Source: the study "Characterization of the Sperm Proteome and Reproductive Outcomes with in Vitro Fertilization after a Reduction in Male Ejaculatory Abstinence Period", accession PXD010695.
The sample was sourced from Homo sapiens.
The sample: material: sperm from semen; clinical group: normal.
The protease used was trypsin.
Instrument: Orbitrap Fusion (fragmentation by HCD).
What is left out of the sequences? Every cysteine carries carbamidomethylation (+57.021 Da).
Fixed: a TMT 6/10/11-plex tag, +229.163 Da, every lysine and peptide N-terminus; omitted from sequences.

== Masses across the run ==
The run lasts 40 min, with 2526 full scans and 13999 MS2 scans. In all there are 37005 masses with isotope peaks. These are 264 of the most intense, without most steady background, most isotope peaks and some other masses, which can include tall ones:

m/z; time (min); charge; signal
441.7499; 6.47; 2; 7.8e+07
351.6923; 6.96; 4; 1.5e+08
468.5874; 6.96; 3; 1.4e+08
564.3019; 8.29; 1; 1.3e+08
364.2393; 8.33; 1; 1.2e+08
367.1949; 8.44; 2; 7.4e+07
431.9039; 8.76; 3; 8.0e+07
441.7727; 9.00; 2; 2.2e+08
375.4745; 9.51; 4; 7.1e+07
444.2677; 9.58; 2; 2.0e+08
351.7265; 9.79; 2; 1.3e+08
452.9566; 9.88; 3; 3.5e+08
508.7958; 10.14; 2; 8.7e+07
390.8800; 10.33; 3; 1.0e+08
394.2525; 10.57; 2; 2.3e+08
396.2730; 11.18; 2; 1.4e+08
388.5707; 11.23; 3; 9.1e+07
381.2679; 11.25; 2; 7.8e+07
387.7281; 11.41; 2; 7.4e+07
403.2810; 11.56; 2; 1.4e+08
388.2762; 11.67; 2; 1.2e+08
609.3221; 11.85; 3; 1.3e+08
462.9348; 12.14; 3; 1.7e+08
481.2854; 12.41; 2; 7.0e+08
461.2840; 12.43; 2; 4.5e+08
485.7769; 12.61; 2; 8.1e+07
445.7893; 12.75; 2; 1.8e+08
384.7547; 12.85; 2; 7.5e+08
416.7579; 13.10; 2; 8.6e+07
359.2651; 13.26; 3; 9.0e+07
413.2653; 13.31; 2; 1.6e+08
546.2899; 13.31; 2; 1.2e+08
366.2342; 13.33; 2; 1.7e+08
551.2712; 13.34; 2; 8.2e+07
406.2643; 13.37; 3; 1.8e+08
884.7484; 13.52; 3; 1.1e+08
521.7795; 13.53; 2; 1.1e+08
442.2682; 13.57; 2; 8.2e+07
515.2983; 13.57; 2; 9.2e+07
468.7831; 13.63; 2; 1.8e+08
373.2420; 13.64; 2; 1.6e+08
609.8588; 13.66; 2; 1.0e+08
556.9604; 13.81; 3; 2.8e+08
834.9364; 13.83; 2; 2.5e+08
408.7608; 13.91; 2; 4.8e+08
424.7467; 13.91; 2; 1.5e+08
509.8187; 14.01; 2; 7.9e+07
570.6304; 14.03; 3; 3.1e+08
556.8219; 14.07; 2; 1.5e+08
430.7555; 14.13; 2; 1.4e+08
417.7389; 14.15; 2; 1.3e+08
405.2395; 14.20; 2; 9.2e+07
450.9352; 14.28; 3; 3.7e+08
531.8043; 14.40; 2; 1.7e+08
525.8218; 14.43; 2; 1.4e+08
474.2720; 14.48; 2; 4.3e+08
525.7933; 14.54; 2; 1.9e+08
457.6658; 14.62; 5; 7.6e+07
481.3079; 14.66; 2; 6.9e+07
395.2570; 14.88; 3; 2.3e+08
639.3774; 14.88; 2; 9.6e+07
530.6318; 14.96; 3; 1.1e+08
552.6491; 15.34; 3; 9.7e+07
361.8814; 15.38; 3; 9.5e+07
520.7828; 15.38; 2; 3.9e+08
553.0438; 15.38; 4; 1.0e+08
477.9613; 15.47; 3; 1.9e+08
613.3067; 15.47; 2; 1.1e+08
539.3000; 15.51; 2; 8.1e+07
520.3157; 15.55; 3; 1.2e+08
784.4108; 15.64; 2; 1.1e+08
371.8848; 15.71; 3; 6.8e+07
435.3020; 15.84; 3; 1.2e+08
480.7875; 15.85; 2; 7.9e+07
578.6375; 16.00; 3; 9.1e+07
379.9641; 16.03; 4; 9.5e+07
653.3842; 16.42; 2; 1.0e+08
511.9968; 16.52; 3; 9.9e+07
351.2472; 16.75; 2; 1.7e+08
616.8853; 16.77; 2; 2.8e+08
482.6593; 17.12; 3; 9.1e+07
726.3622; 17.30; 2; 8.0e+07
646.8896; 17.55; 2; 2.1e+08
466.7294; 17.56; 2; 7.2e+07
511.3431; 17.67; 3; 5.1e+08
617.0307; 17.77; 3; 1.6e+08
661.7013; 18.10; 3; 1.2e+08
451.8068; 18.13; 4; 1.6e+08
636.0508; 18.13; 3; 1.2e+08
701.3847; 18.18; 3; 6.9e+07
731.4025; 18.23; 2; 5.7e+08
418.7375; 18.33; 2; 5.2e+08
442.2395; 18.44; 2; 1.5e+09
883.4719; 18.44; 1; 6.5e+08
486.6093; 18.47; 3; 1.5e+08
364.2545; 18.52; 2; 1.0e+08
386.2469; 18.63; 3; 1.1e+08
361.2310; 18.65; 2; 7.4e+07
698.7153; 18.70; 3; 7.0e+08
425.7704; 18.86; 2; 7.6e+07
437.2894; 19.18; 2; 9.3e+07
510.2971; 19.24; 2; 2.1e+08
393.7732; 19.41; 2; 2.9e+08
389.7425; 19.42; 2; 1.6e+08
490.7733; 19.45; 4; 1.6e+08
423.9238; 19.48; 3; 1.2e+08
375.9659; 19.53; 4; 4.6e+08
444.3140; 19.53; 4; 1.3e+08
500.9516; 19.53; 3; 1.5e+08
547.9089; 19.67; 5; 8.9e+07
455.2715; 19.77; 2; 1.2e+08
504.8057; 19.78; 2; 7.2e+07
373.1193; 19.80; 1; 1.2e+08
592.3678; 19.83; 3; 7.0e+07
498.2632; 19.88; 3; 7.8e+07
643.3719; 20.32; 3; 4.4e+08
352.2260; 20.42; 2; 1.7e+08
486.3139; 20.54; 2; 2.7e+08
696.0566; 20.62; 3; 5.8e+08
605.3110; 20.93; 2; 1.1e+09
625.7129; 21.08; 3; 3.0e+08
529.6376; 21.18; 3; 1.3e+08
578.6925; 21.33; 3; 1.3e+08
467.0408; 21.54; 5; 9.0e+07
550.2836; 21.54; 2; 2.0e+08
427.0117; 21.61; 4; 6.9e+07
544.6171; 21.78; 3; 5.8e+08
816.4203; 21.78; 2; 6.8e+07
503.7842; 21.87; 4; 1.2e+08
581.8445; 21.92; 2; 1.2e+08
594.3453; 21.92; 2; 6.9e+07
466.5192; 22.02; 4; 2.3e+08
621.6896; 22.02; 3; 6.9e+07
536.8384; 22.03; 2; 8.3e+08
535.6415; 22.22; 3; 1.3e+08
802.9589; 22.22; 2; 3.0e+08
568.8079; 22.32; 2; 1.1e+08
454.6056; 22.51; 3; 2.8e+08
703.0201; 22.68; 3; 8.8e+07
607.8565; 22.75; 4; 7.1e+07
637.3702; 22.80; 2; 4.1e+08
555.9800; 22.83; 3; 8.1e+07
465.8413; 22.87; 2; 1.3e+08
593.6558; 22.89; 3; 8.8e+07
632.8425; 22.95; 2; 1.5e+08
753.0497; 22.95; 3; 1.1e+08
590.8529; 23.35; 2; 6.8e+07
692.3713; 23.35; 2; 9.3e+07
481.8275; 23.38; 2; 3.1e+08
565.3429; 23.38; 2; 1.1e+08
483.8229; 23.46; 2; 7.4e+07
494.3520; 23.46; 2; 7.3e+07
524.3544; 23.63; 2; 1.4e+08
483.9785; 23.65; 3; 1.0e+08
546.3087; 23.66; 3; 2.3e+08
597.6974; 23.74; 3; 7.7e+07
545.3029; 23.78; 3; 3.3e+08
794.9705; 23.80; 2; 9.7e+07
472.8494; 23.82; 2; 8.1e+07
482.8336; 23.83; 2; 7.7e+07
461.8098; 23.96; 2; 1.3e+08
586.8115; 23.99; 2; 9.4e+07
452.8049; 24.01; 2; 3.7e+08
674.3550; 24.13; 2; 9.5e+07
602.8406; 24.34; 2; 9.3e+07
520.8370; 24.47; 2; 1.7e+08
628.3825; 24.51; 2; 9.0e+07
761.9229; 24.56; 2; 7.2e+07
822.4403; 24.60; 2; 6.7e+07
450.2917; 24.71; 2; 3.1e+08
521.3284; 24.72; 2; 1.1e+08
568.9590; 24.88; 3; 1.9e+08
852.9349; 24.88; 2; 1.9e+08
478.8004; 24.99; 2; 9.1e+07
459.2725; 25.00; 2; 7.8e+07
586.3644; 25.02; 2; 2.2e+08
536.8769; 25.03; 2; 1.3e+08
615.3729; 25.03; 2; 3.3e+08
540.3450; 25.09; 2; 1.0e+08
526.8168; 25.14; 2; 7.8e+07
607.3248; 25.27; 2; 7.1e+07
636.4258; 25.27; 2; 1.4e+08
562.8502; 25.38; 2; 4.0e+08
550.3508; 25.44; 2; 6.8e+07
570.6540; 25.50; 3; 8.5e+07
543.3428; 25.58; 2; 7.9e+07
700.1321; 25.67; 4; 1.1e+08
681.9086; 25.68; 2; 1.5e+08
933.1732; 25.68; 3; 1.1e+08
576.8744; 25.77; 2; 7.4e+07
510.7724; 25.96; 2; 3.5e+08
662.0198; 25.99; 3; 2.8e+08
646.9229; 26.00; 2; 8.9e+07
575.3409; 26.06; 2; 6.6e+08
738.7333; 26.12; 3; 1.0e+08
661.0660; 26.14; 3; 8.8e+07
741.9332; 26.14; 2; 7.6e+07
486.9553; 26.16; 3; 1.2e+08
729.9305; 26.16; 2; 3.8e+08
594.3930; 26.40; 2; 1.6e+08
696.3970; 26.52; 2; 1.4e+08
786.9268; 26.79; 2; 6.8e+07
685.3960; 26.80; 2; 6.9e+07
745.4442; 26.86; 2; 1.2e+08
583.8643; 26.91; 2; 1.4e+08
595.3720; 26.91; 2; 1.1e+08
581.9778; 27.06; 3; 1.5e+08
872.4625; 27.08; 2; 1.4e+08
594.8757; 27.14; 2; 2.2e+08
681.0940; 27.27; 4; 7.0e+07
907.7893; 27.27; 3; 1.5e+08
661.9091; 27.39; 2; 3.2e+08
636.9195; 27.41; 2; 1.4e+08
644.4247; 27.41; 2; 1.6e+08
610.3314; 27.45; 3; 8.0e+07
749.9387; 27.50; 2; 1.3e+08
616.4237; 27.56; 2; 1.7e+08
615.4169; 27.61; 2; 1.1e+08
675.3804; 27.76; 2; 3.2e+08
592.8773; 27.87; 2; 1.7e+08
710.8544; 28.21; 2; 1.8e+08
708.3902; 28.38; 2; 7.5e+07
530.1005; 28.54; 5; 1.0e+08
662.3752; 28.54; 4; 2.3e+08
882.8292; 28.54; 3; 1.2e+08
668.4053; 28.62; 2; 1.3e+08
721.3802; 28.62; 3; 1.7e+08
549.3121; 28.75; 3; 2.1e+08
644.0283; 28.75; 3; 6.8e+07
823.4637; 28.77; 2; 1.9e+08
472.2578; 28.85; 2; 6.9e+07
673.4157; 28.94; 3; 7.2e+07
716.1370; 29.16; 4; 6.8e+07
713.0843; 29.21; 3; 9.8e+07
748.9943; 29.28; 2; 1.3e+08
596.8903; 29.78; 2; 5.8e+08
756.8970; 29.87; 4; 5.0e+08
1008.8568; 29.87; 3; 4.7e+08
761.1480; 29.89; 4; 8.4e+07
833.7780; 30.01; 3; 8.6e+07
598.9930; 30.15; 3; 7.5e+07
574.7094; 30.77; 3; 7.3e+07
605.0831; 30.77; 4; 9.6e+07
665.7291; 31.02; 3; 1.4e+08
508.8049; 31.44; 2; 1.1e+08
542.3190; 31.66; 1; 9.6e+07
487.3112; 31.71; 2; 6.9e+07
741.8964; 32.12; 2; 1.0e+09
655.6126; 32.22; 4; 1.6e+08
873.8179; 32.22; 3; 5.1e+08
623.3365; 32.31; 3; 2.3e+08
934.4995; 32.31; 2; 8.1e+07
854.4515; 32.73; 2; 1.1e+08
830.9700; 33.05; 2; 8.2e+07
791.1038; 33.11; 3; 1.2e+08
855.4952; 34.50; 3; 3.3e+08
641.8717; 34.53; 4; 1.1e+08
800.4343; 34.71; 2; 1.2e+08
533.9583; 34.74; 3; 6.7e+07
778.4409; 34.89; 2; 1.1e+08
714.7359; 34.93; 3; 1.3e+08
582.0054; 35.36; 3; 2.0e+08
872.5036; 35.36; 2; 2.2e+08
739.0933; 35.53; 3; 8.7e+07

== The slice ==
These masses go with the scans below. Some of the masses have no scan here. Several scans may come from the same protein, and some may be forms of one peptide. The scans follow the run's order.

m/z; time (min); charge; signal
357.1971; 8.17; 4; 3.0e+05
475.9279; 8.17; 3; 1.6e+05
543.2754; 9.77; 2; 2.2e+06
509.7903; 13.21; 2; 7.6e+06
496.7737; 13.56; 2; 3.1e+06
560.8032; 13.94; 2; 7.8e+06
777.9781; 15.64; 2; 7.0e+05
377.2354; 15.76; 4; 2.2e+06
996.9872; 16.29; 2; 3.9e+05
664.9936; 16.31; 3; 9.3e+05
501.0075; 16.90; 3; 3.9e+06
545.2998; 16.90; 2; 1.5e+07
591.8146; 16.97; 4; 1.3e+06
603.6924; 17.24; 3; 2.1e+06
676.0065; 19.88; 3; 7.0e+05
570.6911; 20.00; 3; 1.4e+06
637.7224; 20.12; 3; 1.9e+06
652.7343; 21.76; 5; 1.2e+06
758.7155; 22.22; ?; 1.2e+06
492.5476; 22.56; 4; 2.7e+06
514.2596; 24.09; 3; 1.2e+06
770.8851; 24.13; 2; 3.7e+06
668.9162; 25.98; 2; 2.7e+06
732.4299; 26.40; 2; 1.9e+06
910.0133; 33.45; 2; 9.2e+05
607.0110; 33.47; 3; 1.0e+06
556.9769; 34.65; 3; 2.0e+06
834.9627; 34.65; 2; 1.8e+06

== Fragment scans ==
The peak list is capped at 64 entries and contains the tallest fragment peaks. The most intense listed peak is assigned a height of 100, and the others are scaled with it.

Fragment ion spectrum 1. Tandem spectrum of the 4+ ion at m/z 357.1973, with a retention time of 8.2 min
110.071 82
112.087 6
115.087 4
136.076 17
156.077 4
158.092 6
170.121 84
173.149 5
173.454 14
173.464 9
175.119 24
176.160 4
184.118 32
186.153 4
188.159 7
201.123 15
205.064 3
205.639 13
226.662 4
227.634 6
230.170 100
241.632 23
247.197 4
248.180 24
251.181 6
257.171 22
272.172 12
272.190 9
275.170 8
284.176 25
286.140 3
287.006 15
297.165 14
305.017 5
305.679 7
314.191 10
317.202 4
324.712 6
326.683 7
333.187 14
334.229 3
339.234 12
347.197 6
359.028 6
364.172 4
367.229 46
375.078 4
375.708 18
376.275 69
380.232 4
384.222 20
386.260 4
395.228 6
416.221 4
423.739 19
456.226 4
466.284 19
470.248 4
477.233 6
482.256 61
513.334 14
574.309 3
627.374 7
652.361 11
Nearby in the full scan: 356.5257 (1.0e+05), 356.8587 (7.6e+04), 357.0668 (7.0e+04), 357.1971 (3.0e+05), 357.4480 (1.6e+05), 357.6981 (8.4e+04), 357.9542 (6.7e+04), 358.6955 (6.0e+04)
Marked peaks:
mz,ion
376.275,y1
513.334,y2
257.171,y2++
627.374,y3
314.191,y3++
416.221,y5++
367.229,b1
184.118,b1++
482.256,b2
241.632,b2++
652.361,b4
326.683,b4++
305.679,y3-NH3++
384.222,y5-CH4SO++
339.234,a1
205.064,int(GM[+15.9949])
286.140,int(DIG)
110.071,imm. H
230.170,intact tag
Proposed peptide: HDIGM[+15.9949]NHK (prob. 99%)
Source protein: Protein NDRG1 (NDRG1, Q92597)

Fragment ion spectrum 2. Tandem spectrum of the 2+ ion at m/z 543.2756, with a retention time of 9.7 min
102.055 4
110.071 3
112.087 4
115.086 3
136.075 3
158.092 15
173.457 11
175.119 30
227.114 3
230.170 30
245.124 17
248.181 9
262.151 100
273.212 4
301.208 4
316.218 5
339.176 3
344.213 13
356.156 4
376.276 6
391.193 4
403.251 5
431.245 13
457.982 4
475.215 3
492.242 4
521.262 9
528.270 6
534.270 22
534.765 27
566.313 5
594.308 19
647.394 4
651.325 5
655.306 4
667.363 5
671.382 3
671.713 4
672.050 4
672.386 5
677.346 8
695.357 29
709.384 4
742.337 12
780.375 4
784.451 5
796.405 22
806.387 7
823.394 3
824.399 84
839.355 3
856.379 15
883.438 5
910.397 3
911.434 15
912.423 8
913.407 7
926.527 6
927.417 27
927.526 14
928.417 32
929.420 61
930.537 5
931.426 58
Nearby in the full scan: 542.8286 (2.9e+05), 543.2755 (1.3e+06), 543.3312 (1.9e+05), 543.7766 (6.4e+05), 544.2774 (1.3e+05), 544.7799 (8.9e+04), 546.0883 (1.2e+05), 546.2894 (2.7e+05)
Marked peaks:
mz,ion
175.119,y1
262.151,y2
391.193,y3
492.242,y4
655.306,y5
742.337,y6
344.213,b1
431.245,b2
594.308,b3
695.357,b4
824.399,b5
911.434,b6
158.092,y1-NH3
245.124,y2-NH3
475.215,y4-NH3
677.346,b4-H2O
806.387,b5-H2O
316.218,a1
403.251,a2
566.313,a3
667.363,a4
796.405,a5
883.438,a6
534.270,prec-H2O++
534.765,prec-NH3++
102.055,imm. E
112.087,imm. R-NH3
136.075,imm. Y
230.170,intact tag
Proposed peptide: NSYTESR (prob. 99%)
Source protein: Epididymal secretory protein E3-beta (EDDM3B, P56851)

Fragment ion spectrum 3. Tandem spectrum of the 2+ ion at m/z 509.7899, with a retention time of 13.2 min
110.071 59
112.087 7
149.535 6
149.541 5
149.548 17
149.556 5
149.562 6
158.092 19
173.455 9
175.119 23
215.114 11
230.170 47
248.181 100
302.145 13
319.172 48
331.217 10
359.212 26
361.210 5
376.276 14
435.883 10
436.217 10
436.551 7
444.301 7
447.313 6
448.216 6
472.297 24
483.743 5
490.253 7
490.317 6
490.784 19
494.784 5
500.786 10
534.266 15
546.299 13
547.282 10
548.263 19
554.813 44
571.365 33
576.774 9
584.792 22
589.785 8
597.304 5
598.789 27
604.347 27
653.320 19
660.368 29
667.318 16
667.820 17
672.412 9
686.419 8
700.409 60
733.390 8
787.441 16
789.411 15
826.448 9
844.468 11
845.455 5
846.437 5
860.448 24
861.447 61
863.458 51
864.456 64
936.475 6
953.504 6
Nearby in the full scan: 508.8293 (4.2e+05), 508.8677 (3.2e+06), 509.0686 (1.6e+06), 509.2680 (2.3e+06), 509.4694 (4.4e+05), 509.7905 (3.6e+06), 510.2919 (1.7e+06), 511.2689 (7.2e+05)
Marked peaks:
mz,ion
175.119,y1
319.172,y3
448.216,y4
547.282,y5
660.368,y6
359.212,b1
472.297,b2
571.365,b3
700.409,b4
787.441,b5
844.468,b6
158.092,y1-NH3
215.114,y2-NH3
302.145,y3-NH3
826.448,b6-H2O
331.217,a1
444.301,a2
672.412,a4
500.786,prec-H2O++
112.087,imm. R-NH3
230.170,intact tag
Proposed peptide: EIVESGR (prob. 99%)
Source protein: Huntingtin-interacting protein 1-related protein (HIP1R, O75146) (or a close relative)

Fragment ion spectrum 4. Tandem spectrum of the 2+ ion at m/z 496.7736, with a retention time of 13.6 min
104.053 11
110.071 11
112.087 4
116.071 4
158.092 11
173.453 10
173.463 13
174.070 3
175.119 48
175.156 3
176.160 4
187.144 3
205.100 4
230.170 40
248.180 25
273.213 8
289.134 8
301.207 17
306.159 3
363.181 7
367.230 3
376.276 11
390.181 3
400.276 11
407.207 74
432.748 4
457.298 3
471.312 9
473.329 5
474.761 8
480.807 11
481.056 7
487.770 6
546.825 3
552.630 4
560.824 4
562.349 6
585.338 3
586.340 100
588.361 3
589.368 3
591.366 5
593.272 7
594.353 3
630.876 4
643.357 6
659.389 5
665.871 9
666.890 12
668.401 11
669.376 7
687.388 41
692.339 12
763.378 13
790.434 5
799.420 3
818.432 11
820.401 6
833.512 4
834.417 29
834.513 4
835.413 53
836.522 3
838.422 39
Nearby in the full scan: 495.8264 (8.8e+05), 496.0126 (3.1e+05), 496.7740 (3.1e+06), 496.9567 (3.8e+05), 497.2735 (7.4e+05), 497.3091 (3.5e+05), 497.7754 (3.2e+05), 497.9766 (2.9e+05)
Marked peaks:
mz,ion
175.119,y1
593.272,y5
692.339,y6
301.207,b1
400.276,b2
471.312,b3
818.432,b6
158.092,y1-NH3
273.213,a1
790.434,a6
487.770,prec-H2O++
104.053,imm. M
112.087,imm. R-NH3
230.170,intact tag
Proposed peptide: AVAEM[+15.9949]AR (prob. 90%)
Source protein: Golgin subfamily A member 2 (GOLGA2, Q08379)

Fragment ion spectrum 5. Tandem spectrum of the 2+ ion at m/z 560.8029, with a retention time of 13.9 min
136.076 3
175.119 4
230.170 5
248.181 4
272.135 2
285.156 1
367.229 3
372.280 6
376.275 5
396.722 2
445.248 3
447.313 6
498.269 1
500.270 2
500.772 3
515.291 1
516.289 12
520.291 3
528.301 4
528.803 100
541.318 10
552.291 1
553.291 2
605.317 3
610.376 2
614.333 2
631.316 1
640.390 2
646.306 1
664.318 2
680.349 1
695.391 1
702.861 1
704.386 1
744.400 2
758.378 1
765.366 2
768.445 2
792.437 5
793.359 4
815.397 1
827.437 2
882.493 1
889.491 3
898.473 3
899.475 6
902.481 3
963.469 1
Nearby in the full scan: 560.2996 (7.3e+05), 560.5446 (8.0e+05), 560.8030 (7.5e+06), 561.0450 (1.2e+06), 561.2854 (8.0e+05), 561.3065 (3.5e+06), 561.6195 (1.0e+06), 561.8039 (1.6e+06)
Marked peaks:
mz,ion
175.119,y1
516.289,y4
631.316,y5
744.400,y6
605.317,b3
704.386,b4
272.135,y2-NH3
541.318,b3-CH4SO
640.390,b4-CH4SO
768.445,b5-CH4SO
882.493,b6-CH4SO
528.803,prec-CH4SO++
552.291,prec-NH3++
230.170,intact tag
Proposed peptide: M[+15.9949]IDVQNR (prob. 90%)
Source protein: GDP-L-fucose synthase (GFUS, Q13630)

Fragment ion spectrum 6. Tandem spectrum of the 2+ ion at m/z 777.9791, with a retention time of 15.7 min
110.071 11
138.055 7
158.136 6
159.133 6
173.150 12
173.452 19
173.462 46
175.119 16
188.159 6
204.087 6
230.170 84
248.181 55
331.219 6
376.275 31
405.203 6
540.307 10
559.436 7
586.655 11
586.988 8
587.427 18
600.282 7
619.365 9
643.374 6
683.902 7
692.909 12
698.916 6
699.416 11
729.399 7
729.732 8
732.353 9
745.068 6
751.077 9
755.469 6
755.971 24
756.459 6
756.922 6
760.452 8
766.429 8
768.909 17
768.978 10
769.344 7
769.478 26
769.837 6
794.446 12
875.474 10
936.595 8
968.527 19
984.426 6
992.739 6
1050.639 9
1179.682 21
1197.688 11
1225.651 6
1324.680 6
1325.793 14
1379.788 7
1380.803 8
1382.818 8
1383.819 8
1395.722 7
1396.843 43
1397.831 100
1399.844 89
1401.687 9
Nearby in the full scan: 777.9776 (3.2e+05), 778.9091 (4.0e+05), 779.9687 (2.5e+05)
Marked peaks:
mz,ion
376.275,y1
619.365,y3
766.429,y4
968.527,y6
587.427,b1
936.595,b4
1050.639,b5
1179.682,b6
559.436,a1
768.978,prec-H2O++
769.478,prec-NH3++
230.170,intact tag
Proposed peptide: KTTFNEK (prob. 75%)
Source protein: Cylicin-1 (CYLC1, P35663), if the peptide is right

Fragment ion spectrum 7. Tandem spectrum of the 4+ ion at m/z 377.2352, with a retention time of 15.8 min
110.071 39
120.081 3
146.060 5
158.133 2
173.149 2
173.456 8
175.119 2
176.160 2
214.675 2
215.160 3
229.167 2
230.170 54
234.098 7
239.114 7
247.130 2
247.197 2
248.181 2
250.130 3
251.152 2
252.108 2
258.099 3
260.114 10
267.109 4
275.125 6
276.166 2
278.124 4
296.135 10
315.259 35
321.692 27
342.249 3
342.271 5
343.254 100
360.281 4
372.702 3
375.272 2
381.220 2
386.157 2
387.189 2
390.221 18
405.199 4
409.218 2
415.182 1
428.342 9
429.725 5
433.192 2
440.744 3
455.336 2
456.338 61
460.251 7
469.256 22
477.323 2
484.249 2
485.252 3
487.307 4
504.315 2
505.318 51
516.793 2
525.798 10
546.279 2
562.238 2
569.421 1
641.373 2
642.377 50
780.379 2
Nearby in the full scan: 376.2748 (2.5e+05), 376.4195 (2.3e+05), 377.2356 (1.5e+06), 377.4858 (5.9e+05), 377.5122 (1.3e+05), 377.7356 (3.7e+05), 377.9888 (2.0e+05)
Marked peaks:
mz,ion
505.318,y2
642.377,y3
321.692,y3++
390.221,y4++
440.744,y5++
469.256,y6++
525.798,y7++
343.254,b1
456.338,b2
569.421,b3
487.307,y2-H2O
381.220,y4-H2O++
460.251,y6-H2O++
516.793,y7-H2O++
315.259,a1
428.342,a2
239.114,int(TH)
247.130,int(HH-CO)
267.109,int(HE)
275.125,int(HH)
278.124,int(GTH-H2O)
296.135,int(GTH)
409.218,int(LGTH)
433.192,int(GTHH)
110.071,imm. H
230.170,intact tag
Proposed peptide: IILGTHHEK (prob. 99%)
Source protein: Huntingtin-interacting protein 1-related protein (HIP1R, O75146)

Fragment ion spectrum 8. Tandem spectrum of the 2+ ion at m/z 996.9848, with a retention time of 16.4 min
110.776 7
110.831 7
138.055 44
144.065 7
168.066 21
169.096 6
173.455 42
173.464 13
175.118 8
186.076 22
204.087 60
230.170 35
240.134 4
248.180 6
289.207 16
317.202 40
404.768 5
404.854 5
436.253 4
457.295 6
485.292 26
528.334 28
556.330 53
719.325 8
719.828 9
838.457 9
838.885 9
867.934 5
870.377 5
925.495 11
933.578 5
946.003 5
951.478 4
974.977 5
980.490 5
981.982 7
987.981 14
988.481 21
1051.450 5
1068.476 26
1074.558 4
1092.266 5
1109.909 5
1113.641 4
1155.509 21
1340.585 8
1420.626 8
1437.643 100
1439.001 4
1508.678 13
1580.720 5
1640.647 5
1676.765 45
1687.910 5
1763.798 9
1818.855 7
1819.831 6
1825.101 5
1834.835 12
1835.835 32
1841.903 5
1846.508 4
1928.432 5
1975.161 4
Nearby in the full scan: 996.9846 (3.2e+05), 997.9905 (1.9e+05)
Marked peaks:
mz,ion
175.118,y1
870.377,y7
1068.476,y9
1155.509,y10
1340.585,y12
1437.643,y13
719.325,y13++
1508.678,y14
1676.765,y16
838.885,y16++
317.202,b1
485.292,b3
556.330,b4
838.457,b7
925.495,b8
1818.855,b16
1051.450,y9-NH3
1420.626,y13-NH3
289.207,a1
457.295,a3
528.334,a4
987.981,prec-H2O++
988.481,prec-NH3++
169.096,int(PA)
240.134,int(PAA)
230.170,intact tag
719.828,y13++ isotope
Proposed peptide: SPAAPGQSPTGSVCYER (prob. 99%)
Source protein: Cold shock domain-containing protein E1 (CSDE1, O75534)

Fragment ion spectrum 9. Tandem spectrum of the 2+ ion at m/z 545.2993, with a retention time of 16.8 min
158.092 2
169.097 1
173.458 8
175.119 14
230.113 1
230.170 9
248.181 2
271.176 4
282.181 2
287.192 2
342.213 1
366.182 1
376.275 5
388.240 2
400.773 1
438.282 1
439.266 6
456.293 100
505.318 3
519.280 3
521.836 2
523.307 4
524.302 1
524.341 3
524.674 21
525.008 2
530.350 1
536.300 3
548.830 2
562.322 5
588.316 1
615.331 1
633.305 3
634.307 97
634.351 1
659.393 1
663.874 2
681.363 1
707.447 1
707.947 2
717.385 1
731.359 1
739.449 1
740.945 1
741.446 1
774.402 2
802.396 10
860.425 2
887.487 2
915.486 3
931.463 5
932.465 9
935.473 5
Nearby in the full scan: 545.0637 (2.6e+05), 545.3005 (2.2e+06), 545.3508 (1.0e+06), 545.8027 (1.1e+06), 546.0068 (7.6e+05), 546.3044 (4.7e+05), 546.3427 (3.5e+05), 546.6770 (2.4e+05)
Marked peaks:
mz,ion
175.119,y1
456.293,y4
287.192,b1
388.240,b2
519.280,b3
634.307,b4
731.359,b5
802.396,b6
915.486,b7
158.092,y1-NH3
271.176,y2-NH3
342.213,y3-NH3
438.282,y4-H2O
439.266,y4-NH3
774.402,a6
887.487,a7
536.300,prec-H2O++
169.097,int(PA)
282.181,int(PAL)
230.170,intact tag
Proposed peptide: GTMDPALR (prob. 99%)
Source protein: Importin-7 (IPO7, O95373)

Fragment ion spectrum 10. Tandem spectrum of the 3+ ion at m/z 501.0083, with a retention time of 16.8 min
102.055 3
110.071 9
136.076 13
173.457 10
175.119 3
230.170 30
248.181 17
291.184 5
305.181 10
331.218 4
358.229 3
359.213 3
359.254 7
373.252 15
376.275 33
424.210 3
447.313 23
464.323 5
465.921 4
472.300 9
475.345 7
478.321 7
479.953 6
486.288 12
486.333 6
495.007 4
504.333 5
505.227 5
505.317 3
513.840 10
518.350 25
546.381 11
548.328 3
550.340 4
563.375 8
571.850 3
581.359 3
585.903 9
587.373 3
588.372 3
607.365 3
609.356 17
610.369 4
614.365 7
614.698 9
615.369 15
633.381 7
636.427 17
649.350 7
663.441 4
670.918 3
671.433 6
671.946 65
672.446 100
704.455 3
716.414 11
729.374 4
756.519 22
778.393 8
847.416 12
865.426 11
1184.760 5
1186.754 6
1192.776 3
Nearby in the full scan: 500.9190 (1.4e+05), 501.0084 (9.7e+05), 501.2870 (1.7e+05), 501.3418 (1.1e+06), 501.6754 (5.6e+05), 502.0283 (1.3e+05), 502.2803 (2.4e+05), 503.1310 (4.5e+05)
Marked peaks:
mz,ion
376.275,y1
475.345,y2
546.381,y3
756.519,y5
585.903,y7++
331.218,b1
373.252,b3++
478.321,b5++
513.840,b6++
563.375,b7++
495.007,prec-H2O+++
230.170,intact tag
Proposed peptide: TGKPIAVK (prob. 99%)
Source protein: Cold shock domain-containing protein E1 (CSDE1, O75534)

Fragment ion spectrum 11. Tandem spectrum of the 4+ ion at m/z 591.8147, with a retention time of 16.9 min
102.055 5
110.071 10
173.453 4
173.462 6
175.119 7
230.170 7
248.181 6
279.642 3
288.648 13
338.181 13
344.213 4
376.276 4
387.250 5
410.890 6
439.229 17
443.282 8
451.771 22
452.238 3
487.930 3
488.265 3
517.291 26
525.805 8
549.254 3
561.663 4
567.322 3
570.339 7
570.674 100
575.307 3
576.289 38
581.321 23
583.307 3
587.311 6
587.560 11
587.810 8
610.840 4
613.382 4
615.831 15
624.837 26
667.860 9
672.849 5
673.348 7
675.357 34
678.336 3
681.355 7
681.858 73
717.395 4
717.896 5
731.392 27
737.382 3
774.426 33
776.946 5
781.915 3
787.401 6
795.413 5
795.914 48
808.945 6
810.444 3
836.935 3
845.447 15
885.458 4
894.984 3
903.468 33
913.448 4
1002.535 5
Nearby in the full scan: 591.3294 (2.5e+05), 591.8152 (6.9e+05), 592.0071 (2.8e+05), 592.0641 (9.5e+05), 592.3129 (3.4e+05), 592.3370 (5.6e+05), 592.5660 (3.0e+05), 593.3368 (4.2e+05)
Marked peaks:
mz,ion
175.119,y1
338.181,y2
439.229,y3
576.289,y4
288.648,y4++
675.357,y5
774.426,y6
903.468,y7
452.238,y7++
1002.535,y8
387.250,b3++
451.771,b4++
517.291,b5++
581.321,b6++
624.837,b7++
681.858,b8++
731.392,b9++
795.914,b10++
845.447,b11++
894.984,b12++
279.642,y4-H2O++
885.458,y7-H2O
615.831,b7-H2O++
672.849,b8-H2O++
673.348,b8-NH3++
787.401,b10-NH3++
836.935,b11-NH3++
587.311,prec-H2O++++
587.560,prec-NH3++++
102.055,imm. E
110.071,imm. H
230.170,intact tag
587.810,prec-NH3++++ isotope
Proposed peptide: GKEEMQSNVEVVHTYR (prob. 99%)
Source protein: Protein NDRG1 (NDRG1, Q92597)

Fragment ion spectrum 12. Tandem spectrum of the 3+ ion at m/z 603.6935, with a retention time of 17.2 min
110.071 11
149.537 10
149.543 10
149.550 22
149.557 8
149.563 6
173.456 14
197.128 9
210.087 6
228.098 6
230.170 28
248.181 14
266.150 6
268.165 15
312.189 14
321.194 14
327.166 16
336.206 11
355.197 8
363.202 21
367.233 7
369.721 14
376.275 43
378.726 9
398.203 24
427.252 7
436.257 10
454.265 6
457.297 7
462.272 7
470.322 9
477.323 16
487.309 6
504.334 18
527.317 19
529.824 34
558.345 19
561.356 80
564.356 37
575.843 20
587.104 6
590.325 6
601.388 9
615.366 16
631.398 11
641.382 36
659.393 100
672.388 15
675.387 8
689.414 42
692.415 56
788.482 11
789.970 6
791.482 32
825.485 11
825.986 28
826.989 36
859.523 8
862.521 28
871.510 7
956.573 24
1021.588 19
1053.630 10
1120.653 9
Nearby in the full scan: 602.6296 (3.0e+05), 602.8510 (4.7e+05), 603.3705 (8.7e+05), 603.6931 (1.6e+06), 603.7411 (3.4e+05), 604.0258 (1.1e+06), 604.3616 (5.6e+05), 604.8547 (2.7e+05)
Marked peaks:
mz,ion
376.275,y1
504.334,y2
561.356,y3
689.414,y4
788.482,y5
859.523,y6
956.573,y7
1053.630,y8
527.317,y8++
575.843,y9++
457.297,b2
558.345,b3
659.393,b4
1021.588,b8
1120.653,b9
487.309,y2-NH3
672.388,y4-NH3
641.382,b4-H2O
631.398,a4
266.150,int(PPA)
268.165,int(PAV)
363.202,int(PPPA)
462.272,int(PPPAV)
590.325,int(PPPAVQ)
230.170,intact tag
Proposed peptide: VQTTPPPAVQGQK (prob. 99%)
Source protein: AP2-associated protein kinase 1 (AAK1, Q2M2I8)

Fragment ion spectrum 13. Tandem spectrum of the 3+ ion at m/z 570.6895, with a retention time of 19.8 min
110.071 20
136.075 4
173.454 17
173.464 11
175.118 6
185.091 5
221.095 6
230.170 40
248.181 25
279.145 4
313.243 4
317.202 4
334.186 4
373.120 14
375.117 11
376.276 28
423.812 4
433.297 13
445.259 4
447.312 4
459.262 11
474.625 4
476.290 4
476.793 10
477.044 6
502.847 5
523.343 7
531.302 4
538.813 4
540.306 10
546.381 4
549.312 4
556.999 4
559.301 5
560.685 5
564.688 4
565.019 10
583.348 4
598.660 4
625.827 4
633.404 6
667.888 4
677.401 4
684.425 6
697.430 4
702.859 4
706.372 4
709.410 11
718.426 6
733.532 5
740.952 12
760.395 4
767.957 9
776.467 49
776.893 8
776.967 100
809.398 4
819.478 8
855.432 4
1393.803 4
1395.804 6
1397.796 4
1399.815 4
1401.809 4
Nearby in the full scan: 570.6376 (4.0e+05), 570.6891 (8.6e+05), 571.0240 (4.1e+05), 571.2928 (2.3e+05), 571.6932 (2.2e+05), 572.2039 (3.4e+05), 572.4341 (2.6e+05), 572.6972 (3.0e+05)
Marked peaks:
mz,ion
376.276,y1
733.532,y2
423.812,y3++
502.847,y5++
633.404,y7++
697.430,y8++
317.202,b1
445.259,b2
559.301,b3
706.372,b4
667.888,b8++
531.302,a3
564.688,prec-H2O+++
565.019,prec-NH3+++
230.170,intact tag
Proposed peptide: SQNFSALKK (prob. 90%)
Source protein: Carboxypeptidase M (CPM, P14384)

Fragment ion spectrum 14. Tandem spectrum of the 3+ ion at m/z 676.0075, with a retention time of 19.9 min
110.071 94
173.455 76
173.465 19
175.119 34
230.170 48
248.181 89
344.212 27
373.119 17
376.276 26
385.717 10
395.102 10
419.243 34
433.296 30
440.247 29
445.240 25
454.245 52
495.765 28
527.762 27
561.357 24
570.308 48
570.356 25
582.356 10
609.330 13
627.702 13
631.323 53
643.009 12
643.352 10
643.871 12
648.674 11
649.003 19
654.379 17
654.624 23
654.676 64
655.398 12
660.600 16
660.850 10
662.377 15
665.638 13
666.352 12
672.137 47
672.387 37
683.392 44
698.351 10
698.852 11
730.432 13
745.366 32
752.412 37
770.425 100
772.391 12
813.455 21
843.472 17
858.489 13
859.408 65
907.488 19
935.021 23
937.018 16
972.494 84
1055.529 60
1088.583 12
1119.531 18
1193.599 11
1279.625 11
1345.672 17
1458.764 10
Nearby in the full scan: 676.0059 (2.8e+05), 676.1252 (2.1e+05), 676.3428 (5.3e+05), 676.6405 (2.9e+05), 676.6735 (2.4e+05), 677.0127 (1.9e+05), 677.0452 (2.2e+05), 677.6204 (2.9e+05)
Marked peaks:
mz,ion
175.119,y1
419.243,y3
631.323,y5
745.366,y6
859.408,y7
972.494,y8
1119.531,y9
344.212,b1
570.308,b3
683.392,b4
770.425,b5
907.488,b6
454.245,b6++
527.762,b7++
698.351,b10++
1055.529,y9-CH4SO
1279.625,y11-CH4SO
752.412,b5-H2O
445.240,b6-H2O++
655.398,a4
654.676,prec-CH4SO+++
110.071,imm. H
230.170,intact tag
698.852,b10++ isotope
Proposed peptide: NPEISHM[+15.9949]LNNPDIMR (prob. 99%)
Source protein: Ubiquilin-1 (UBQLN1, Q9UMX0)

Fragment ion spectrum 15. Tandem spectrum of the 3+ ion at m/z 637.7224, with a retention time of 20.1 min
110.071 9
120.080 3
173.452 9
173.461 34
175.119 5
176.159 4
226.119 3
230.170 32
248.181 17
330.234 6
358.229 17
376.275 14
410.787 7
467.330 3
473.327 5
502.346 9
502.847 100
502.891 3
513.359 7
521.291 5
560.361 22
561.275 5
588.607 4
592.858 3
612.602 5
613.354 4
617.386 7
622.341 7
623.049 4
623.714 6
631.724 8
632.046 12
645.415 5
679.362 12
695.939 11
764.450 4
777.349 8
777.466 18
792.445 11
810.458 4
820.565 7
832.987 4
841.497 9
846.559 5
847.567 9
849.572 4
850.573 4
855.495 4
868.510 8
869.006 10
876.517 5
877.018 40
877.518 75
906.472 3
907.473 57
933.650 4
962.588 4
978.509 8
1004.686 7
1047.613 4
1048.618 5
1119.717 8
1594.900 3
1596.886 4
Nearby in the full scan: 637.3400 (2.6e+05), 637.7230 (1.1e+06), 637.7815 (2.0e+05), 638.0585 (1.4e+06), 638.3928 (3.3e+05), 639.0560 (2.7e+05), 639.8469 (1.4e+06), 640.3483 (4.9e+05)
Marked peaks:
mz,ion
376.275,y1
820.565,y3
410.787,y3++
933.650,y4
467.330,y4++
1004.686,y5
502.847,y5++
1119.717,y6
560.361,y6++
645.415,y8++
695.939,y9++
777.466,y10++
358.229,b1
521.291,b2
622.341,b3
679.362,b4
792.445,b5
907.473,b6
978.509,b7
330.234,a1
764.450,a5
631.724,prec-H2O+++
632.046,prec-NH3+++
230.170,intact tag
Proposed peptide: QYTGIN[+0.9840]AISKK (prob. 99%)
Source protein: Actin-related protein 3 (ACTR3, P61158)

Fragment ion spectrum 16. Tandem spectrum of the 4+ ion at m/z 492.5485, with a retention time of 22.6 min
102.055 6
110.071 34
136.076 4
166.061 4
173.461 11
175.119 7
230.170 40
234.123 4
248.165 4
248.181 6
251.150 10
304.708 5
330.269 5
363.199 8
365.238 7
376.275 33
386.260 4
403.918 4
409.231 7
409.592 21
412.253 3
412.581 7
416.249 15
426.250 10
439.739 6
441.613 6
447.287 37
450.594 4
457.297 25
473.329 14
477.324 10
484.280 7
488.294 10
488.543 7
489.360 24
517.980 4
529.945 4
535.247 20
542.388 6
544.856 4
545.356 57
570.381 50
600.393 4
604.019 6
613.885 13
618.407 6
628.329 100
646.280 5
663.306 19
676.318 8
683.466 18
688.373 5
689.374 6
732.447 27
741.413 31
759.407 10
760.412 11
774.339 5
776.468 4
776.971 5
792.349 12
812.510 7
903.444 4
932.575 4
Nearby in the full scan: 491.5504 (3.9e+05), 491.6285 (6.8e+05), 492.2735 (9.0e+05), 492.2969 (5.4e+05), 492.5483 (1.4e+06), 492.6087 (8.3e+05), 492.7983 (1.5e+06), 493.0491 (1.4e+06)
Marked peaks:
mz,ion
376.275,y1
489.360,y2
618.407,y3
732.447,y4
545.356,y5++
613.885,y6++
409.592,y6+++
447.287,y7+++
776.468,y9++
517.980,y9+++
416.249,b1
628.329,b3
741.413,b4
439.739,b5++
412.581,b6+++
450.594,b7+++
600.393,y3-H2O
488.294,prec-NH3++++
251.150,int(LH)
102.055,imm. E
110.071,imm. H
230.170,intact tag
488.543,prec-NH3++++ isotope
776.971,y9++ isotope
Proposed peptide: WPDLHKNELK (prob. 99%)
Source protein: Mothers against decapentaplegic homolog 4 (SMAD4, Q13485)

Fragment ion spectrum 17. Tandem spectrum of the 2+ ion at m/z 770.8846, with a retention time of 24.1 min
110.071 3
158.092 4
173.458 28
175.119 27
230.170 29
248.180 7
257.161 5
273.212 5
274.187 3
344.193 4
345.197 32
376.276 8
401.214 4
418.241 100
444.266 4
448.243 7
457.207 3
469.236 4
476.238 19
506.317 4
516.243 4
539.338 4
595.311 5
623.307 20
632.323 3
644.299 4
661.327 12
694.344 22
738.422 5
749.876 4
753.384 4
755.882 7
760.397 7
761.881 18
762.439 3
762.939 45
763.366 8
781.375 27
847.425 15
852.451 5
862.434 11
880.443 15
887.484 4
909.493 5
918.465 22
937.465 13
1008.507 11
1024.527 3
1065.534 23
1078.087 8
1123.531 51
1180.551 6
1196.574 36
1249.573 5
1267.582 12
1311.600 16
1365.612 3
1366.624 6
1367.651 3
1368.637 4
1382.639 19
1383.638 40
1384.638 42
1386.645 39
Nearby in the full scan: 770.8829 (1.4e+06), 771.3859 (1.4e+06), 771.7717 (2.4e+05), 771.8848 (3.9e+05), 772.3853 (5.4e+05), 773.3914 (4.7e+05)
Marked peaks:
mz,ion
175.119,y1
274.187,y2
418.241,y4
661.327,y7
760.397,y8
847.425,y9
918.465,y10
1065.534,y11
1196.574,y12
345.197,b1
476.238,b2
623.307,b3
694.344,b4
781.375,b5
880.443,b6
937.465,b7
1008.507,b8
1123.531,b9
1180.551,b10
1267.582,b11
158.092,y1-NH3
257.161,y2-NH3
344.193,y3-NH3
401.214,y4-NH3
516.243,y5-NH3
644.299,y7-NH3
763.366,b5-H2O
862.434,b6-H2O
1249.573,b11-H2O
448.243,a2
595.311,a3
753.384,a5
852.451,a6
761.881,prec-H2O++
230.170,intact tag
Proposed peptide: DMFASVGADGSVR (prob. 99%)
Source protein: DDB1- and CUL4-associated factor 7 (DCAF7, P61962)

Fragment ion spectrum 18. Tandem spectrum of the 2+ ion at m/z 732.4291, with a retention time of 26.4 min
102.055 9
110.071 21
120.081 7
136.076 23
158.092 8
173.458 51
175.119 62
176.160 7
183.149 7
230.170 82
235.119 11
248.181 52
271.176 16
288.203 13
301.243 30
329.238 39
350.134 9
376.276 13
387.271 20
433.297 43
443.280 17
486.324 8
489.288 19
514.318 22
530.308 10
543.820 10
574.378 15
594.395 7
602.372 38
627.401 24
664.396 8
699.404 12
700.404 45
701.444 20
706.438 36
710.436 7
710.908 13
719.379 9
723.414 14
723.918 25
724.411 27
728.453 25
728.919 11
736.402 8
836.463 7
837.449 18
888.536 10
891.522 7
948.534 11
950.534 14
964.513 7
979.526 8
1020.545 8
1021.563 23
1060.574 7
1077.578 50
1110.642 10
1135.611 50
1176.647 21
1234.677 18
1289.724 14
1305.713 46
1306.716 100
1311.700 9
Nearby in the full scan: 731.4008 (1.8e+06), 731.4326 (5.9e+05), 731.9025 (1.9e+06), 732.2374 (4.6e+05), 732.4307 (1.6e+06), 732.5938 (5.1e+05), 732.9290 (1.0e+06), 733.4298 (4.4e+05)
Marked peaks:
mz,ion
175.119,y1
288.203,y2
387.271,y3
736.402,y6
837.449,y7
950.534,y8
1021.563,y9
1135.611,y10
329.238,b1
443.280,b2
514.318,b3
627.401,b4
728.453,b5
891.522,b6
948.534,b7
1077.578,b8
1176.647,b9
1289.724,b10
158.092,y1-NH3
271.176,y2-NH3
719.379,y6-NH3
710.436,b5-H2O
301.243,a1
486.324,a3
723.414,prec-H2O++
723.918,prec-NH3++
350.134,int(YGE)
102.055,imm. E
136.076,imm. Y
230.170,intact tag
Proposed peptide: VNALTYGEVLR (prob. 90%)
Source protein: Engulfment and cell motility protein 3 (ELMO3, Q96BJ8)

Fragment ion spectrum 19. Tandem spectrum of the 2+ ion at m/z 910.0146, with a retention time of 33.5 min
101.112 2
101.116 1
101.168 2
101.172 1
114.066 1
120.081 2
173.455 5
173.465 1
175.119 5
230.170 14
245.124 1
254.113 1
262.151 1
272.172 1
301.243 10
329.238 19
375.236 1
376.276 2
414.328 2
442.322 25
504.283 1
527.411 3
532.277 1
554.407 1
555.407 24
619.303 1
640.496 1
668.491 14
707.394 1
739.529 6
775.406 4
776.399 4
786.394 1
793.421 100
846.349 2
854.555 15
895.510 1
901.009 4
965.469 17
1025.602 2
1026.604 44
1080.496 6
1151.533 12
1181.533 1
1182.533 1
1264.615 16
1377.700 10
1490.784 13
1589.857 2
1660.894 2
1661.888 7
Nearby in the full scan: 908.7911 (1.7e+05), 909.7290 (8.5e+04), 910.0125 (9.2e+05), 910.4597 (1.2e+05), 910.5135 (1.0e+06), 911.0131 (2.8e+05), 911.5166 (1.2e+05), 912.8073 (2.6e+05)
Marked peaks:
mz,ion
175.119,y1
262.151,y2
375.236,y3
793.421,y7
965.469,y9
1080.496,y10
1151.533,y11
1264.615,y12
1377.700,y13
1490.784,y14
329.238,b1
442.322,b2
555.407,b3
668.491,b4
739.529,b5
854.555,b6
1026.604,b8
245.124,y2-NH3
775.406,y7-H2O
776.399,y7-NH3
301.243,a1
414.328,a2
527.411,a3
640.496,a4
901.009,prec-H2O++
532.277,int(PSSFL)
120.081,imm. F
230.170,intact tag
Proposed peptide: VLILADGDPSSFLSR (prob. 99%)
Source protein: Spermatogenesis-associated protein 20 (SPATA20, Q8TB22)

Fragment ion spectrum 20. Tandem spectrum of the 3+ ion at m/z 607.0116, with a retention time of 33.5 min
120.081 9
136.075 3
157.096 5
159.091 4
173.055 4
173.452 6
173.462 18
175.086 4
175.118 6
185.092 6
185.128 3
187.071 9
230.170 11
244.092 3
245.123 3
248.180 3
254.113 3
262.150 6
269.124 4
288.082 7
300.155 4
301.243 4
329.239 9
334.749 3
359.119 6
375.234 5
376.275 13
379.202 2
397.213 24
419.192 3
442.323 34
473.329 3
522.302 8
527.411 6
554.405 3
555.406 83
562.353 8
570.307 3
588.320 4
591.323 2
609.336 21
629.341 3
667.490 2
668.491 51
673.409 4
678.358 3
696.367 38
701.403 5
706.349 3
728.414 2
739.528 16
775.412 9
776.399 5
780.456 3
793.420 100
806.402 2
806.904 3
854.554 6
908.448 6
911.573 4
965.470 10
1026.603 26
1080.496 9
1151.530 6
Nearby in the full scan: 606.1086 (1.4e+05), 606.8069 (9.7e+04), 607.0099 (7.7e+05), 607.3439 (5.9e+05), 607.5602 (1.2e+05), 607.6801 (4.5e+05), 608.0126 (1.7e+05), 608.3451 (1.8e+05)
Same neutral mass as scan 19, at another charge and at about the same time. Recurring here: that scan's b8, y1, y2, y3, y7, y9, y10 and y11.
Marked peaks:
mz,ion
175.118,y1
262.150,y2
375.234,y3
522.302,y4
609.336,y5
696.367,y6
793.420,y7
397.213,y7++
908.448,y8
965.470,y9
1080.496,y10
1151.530,y11
329.239,b1
442.323,b2
555.406,b3
668.491,b4
739.528,b5
854.554,b6
911.573,b7
1026.603,b8
245.123,y2-NH3
591.323,y5-H2O
678.358,y6-H2O
775.412,y7-H2O
776.399,y7-NH3
301.243,a1
527.411,a3
157.096,int(PS-CO)
173.055,int(DG)
185.092,int(PS)
185.128,int(LA)
187.071,int(AD)
244.092,int(ADG)
288.082,int(DGD)
300.155,int(LAD)
359.119,int(ADGD)
419.192,int(PSSF)
120.081,imm. F
230.170,intact tag
Proposed peptide: VLILADGDPSSFLSR (prob. 99%)
Source protein: Spermatogenesis-associated protein 20 (SPATA20, Q8TB22)

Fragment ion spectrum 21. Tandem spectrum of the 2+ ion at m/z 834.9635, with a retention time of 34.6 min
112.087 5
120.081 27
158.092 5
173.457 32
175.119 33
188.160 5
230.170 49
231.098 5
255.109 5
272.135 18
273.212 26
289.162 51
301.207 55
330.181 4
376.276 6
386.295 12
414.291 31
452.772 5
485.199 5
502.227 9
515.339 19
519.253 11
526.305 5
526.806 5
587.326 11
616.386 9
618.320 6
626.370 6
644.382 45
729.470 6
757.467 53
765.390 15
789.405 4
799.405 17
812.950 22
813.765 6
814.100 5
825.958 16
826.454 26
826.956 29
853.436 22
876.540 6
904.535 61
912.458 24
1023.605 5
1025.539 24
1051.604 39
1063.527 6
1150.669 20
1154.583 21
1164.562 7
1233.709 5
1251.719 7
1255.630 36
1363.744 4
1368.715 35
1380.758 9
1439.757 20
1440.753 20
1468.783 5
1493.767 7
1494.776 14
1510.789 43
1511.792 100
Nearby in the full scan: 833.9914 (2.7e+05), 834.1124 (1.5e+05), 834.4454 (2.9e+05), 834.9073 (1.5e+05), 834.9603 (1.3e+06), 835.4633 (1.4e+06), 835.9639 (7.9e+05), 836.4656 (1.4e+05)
Marked peaks:
mz,ion
175.119,y1
289.162,y2
519.253,y4
618.320,y5
765.390,y6
912.458,y7
1025.539,y8
1154.583,y9
1255.630,y10
1368.715,y11
301.207,b1
414.291,b2
515.339,b3
644.382,b4
757.467,b5
904.535,b6
1051.604,b7
1150.669,b8
1251.719,b9
1380.758,b10
158.092,y1-NH3
272.135,y2-NH3
502.227,y4-NH3
626.370,b4-H2O
1233.709,b9-H2O
273.212,a1
386.295,a2
616.386,a4
729.470,a5
876.540,a6
1023.605,a7
825.958,prec-H2O++
826.454,prec-NH3++
231.098,int(TE)
112.087,imm. R-NH3
120.081,imm. F
230.170,intact tag
826.956,prec-NH3++ isotope
Proposed peptide: ALTELFFVTENR (prob. 99%)
Source protein: Zinc finger ZZ-type and EF-hand domain-containing protein 1 (ZZEF1, O43149)

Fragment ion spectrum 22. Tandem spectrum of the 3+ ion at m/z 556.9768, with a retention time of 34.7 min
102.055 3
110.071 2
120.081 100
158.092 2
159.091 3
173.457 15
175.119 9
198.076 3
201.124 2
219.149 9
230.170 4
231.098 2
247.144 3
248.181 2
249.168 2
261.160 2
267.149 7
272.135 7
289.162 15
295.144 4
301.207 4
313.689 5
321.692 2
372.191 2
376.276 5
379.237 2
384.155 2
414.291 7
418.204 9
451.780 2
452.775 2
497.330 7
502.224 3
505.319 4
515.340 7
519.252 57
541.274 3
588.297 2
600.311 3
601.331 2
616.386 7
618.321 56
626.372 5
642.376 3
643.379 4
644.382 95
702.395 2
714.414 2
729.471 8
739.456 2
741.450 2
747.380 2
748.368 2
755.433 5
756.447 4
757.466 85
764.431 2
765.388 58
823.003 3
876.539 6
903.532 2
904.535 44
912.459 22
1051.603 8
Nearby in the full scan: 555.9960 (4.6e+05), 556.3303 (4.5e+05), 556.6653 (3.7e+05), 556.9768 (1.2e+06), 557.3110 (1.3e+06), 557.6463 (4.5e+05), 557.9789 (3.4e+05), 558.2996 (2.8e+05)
The same neutral mass as scan 21, at another charge and at about the same time. Shared peaks include that scan's b6, b7, y1, y2, y4, y5, y6 and y7.
Marked peaks:
mz,ion
175.119,y1
289.162,y2
418.204,y3
519.252,y4
618.321,y5
765.388,y6
912.459,y7
301.207,b1
414.291,b2
515.340,b3
644.382,b4
757.466,b5
904.535,b6
1051.603,b7
158.092,y1-NH3
272.135,y2-NH3
502.224,y4-NH3
600.311,y5-H2O
747.380,y6-H2O
748.368,y6-NH3
497.330,b3-H2O
626.372,b4-H2O
739.456,b5-H2O
616.386,a4
729.471,a5
876.539,a6
201.124,int(VT)
219.149,int(FV-CO)
231.098,int(TE)
247.144,int(FV)
261.160,int(LF)
267.149,int(FF-CO)
295.144,int(FF)
102.055,imm. E
120.081,imm. F
230.170,intact tag
Proposed peptide: ALTELFFVTENR (prob. 99%)
Source protein: Zinc finger ZZ-type and EF-hand domain-containing protein 1 (ZZEF1, O43149)

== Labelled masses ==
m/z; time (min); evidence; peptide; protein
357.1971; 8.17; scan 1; HDIGM[+15.9949]NHK; NDRG1
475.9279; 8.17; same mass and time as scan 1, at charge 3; HDIGM[+15.9949]NHK; NDRG1
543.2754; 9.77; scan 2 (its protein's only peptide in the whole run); NSYTESR; EDDM3B (rests on one peptide)
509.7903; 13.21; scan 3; EIVESGR; HIP1R (or a close relative)
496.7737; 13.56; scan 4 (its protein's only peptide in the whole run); AVAEM[+15.9949]AR; GOLGA2 (rests on one peptide)
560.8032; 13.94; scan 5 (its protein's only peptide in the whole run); M[+15.9949]IDVQNR; GFUS (rests on one peptide)
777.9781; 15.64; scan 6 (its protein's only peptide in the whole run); KTTFNEK (uncertain); CYLC1, if the peptide is right (rests on one peptide)
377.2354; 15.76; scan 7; IILGTHHEK; HIP1R
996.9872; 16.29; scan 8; SPAAPGQSPTGSVCYER; CSDE1
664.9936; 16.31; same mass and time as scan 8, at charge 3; SPAAPGQSPTGSVCYER; CSDE1
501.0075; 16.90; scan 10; TGKPIAVK; CSDE1
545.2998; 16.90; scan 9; GTMDPALR; IPO7
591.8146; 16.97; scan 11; GKEEMQSNVEVVHTYR; NDRG1
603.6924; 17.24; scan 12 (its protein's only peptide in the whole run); VQTTPPPAVQGQK; AAK1 (rests on one peptide)
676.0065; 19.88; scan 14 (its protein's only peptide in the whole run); NPEISHM[+15.9949]LNNPDIMR; UBQLN1 (rests on one peptide)
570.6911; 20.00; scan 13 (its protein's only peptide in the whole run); SQNFSALKK; CPM (rests on one peptide)
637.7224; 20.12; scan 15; QYTGIN[+0.9840]AISKK; ACTR3
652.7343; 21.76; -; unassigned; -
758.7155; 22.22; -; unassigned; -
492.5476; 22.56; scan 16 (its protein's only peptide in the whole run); WPDLHKNELK; SMAD4 (rests on one peptide)
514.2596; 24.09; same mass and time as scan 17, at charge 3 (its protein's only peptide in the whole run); DMFASVGADGSVR; DCAF7 (rests on one peptide)
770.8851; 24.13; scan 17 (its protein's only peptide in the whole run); DMFASVGADGSVR; DCAF7 (rests on one peptide)
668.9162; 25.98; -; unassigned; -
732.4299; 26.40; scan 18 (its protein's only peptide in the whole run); VNALTYGEVLR; ELMO3 (rests on one peptide)
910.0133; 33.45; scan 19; VLILADGDPSSFLSR; SPATA20
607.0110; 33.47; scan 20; VLILADGDPSSFLSR; SPATA20
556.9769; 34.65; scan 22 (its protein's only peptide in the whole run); ALTELFFVTENR; ZZEF1 (rests on one peptide)
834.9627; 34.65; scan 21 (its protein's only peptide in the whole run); ALTELFFVTENR; ZZEF1 (rests on one peptide)

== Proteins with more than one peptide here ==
- Scans 1 and 11: 2 peptides of Protein NDRG1 (NDRG1, Q92597). These scans cover residues 63-70 and 197-212 of its 394 residues.
- Scans 3 and 7: 2 peptides of Huntingtin-interacting protein 1-related protein (HIP1R, O75146). These scans cover residues 54-62 and 847-853 of its 1068 residues. 1 of the peptides could also come from a close relative.
- Scans 8 and 10: 2 peptides of Cold shock domain-containing protein E1 (CSDE1, O75534). These scans cover residues 79-86 and 116-132 of its 798 residues.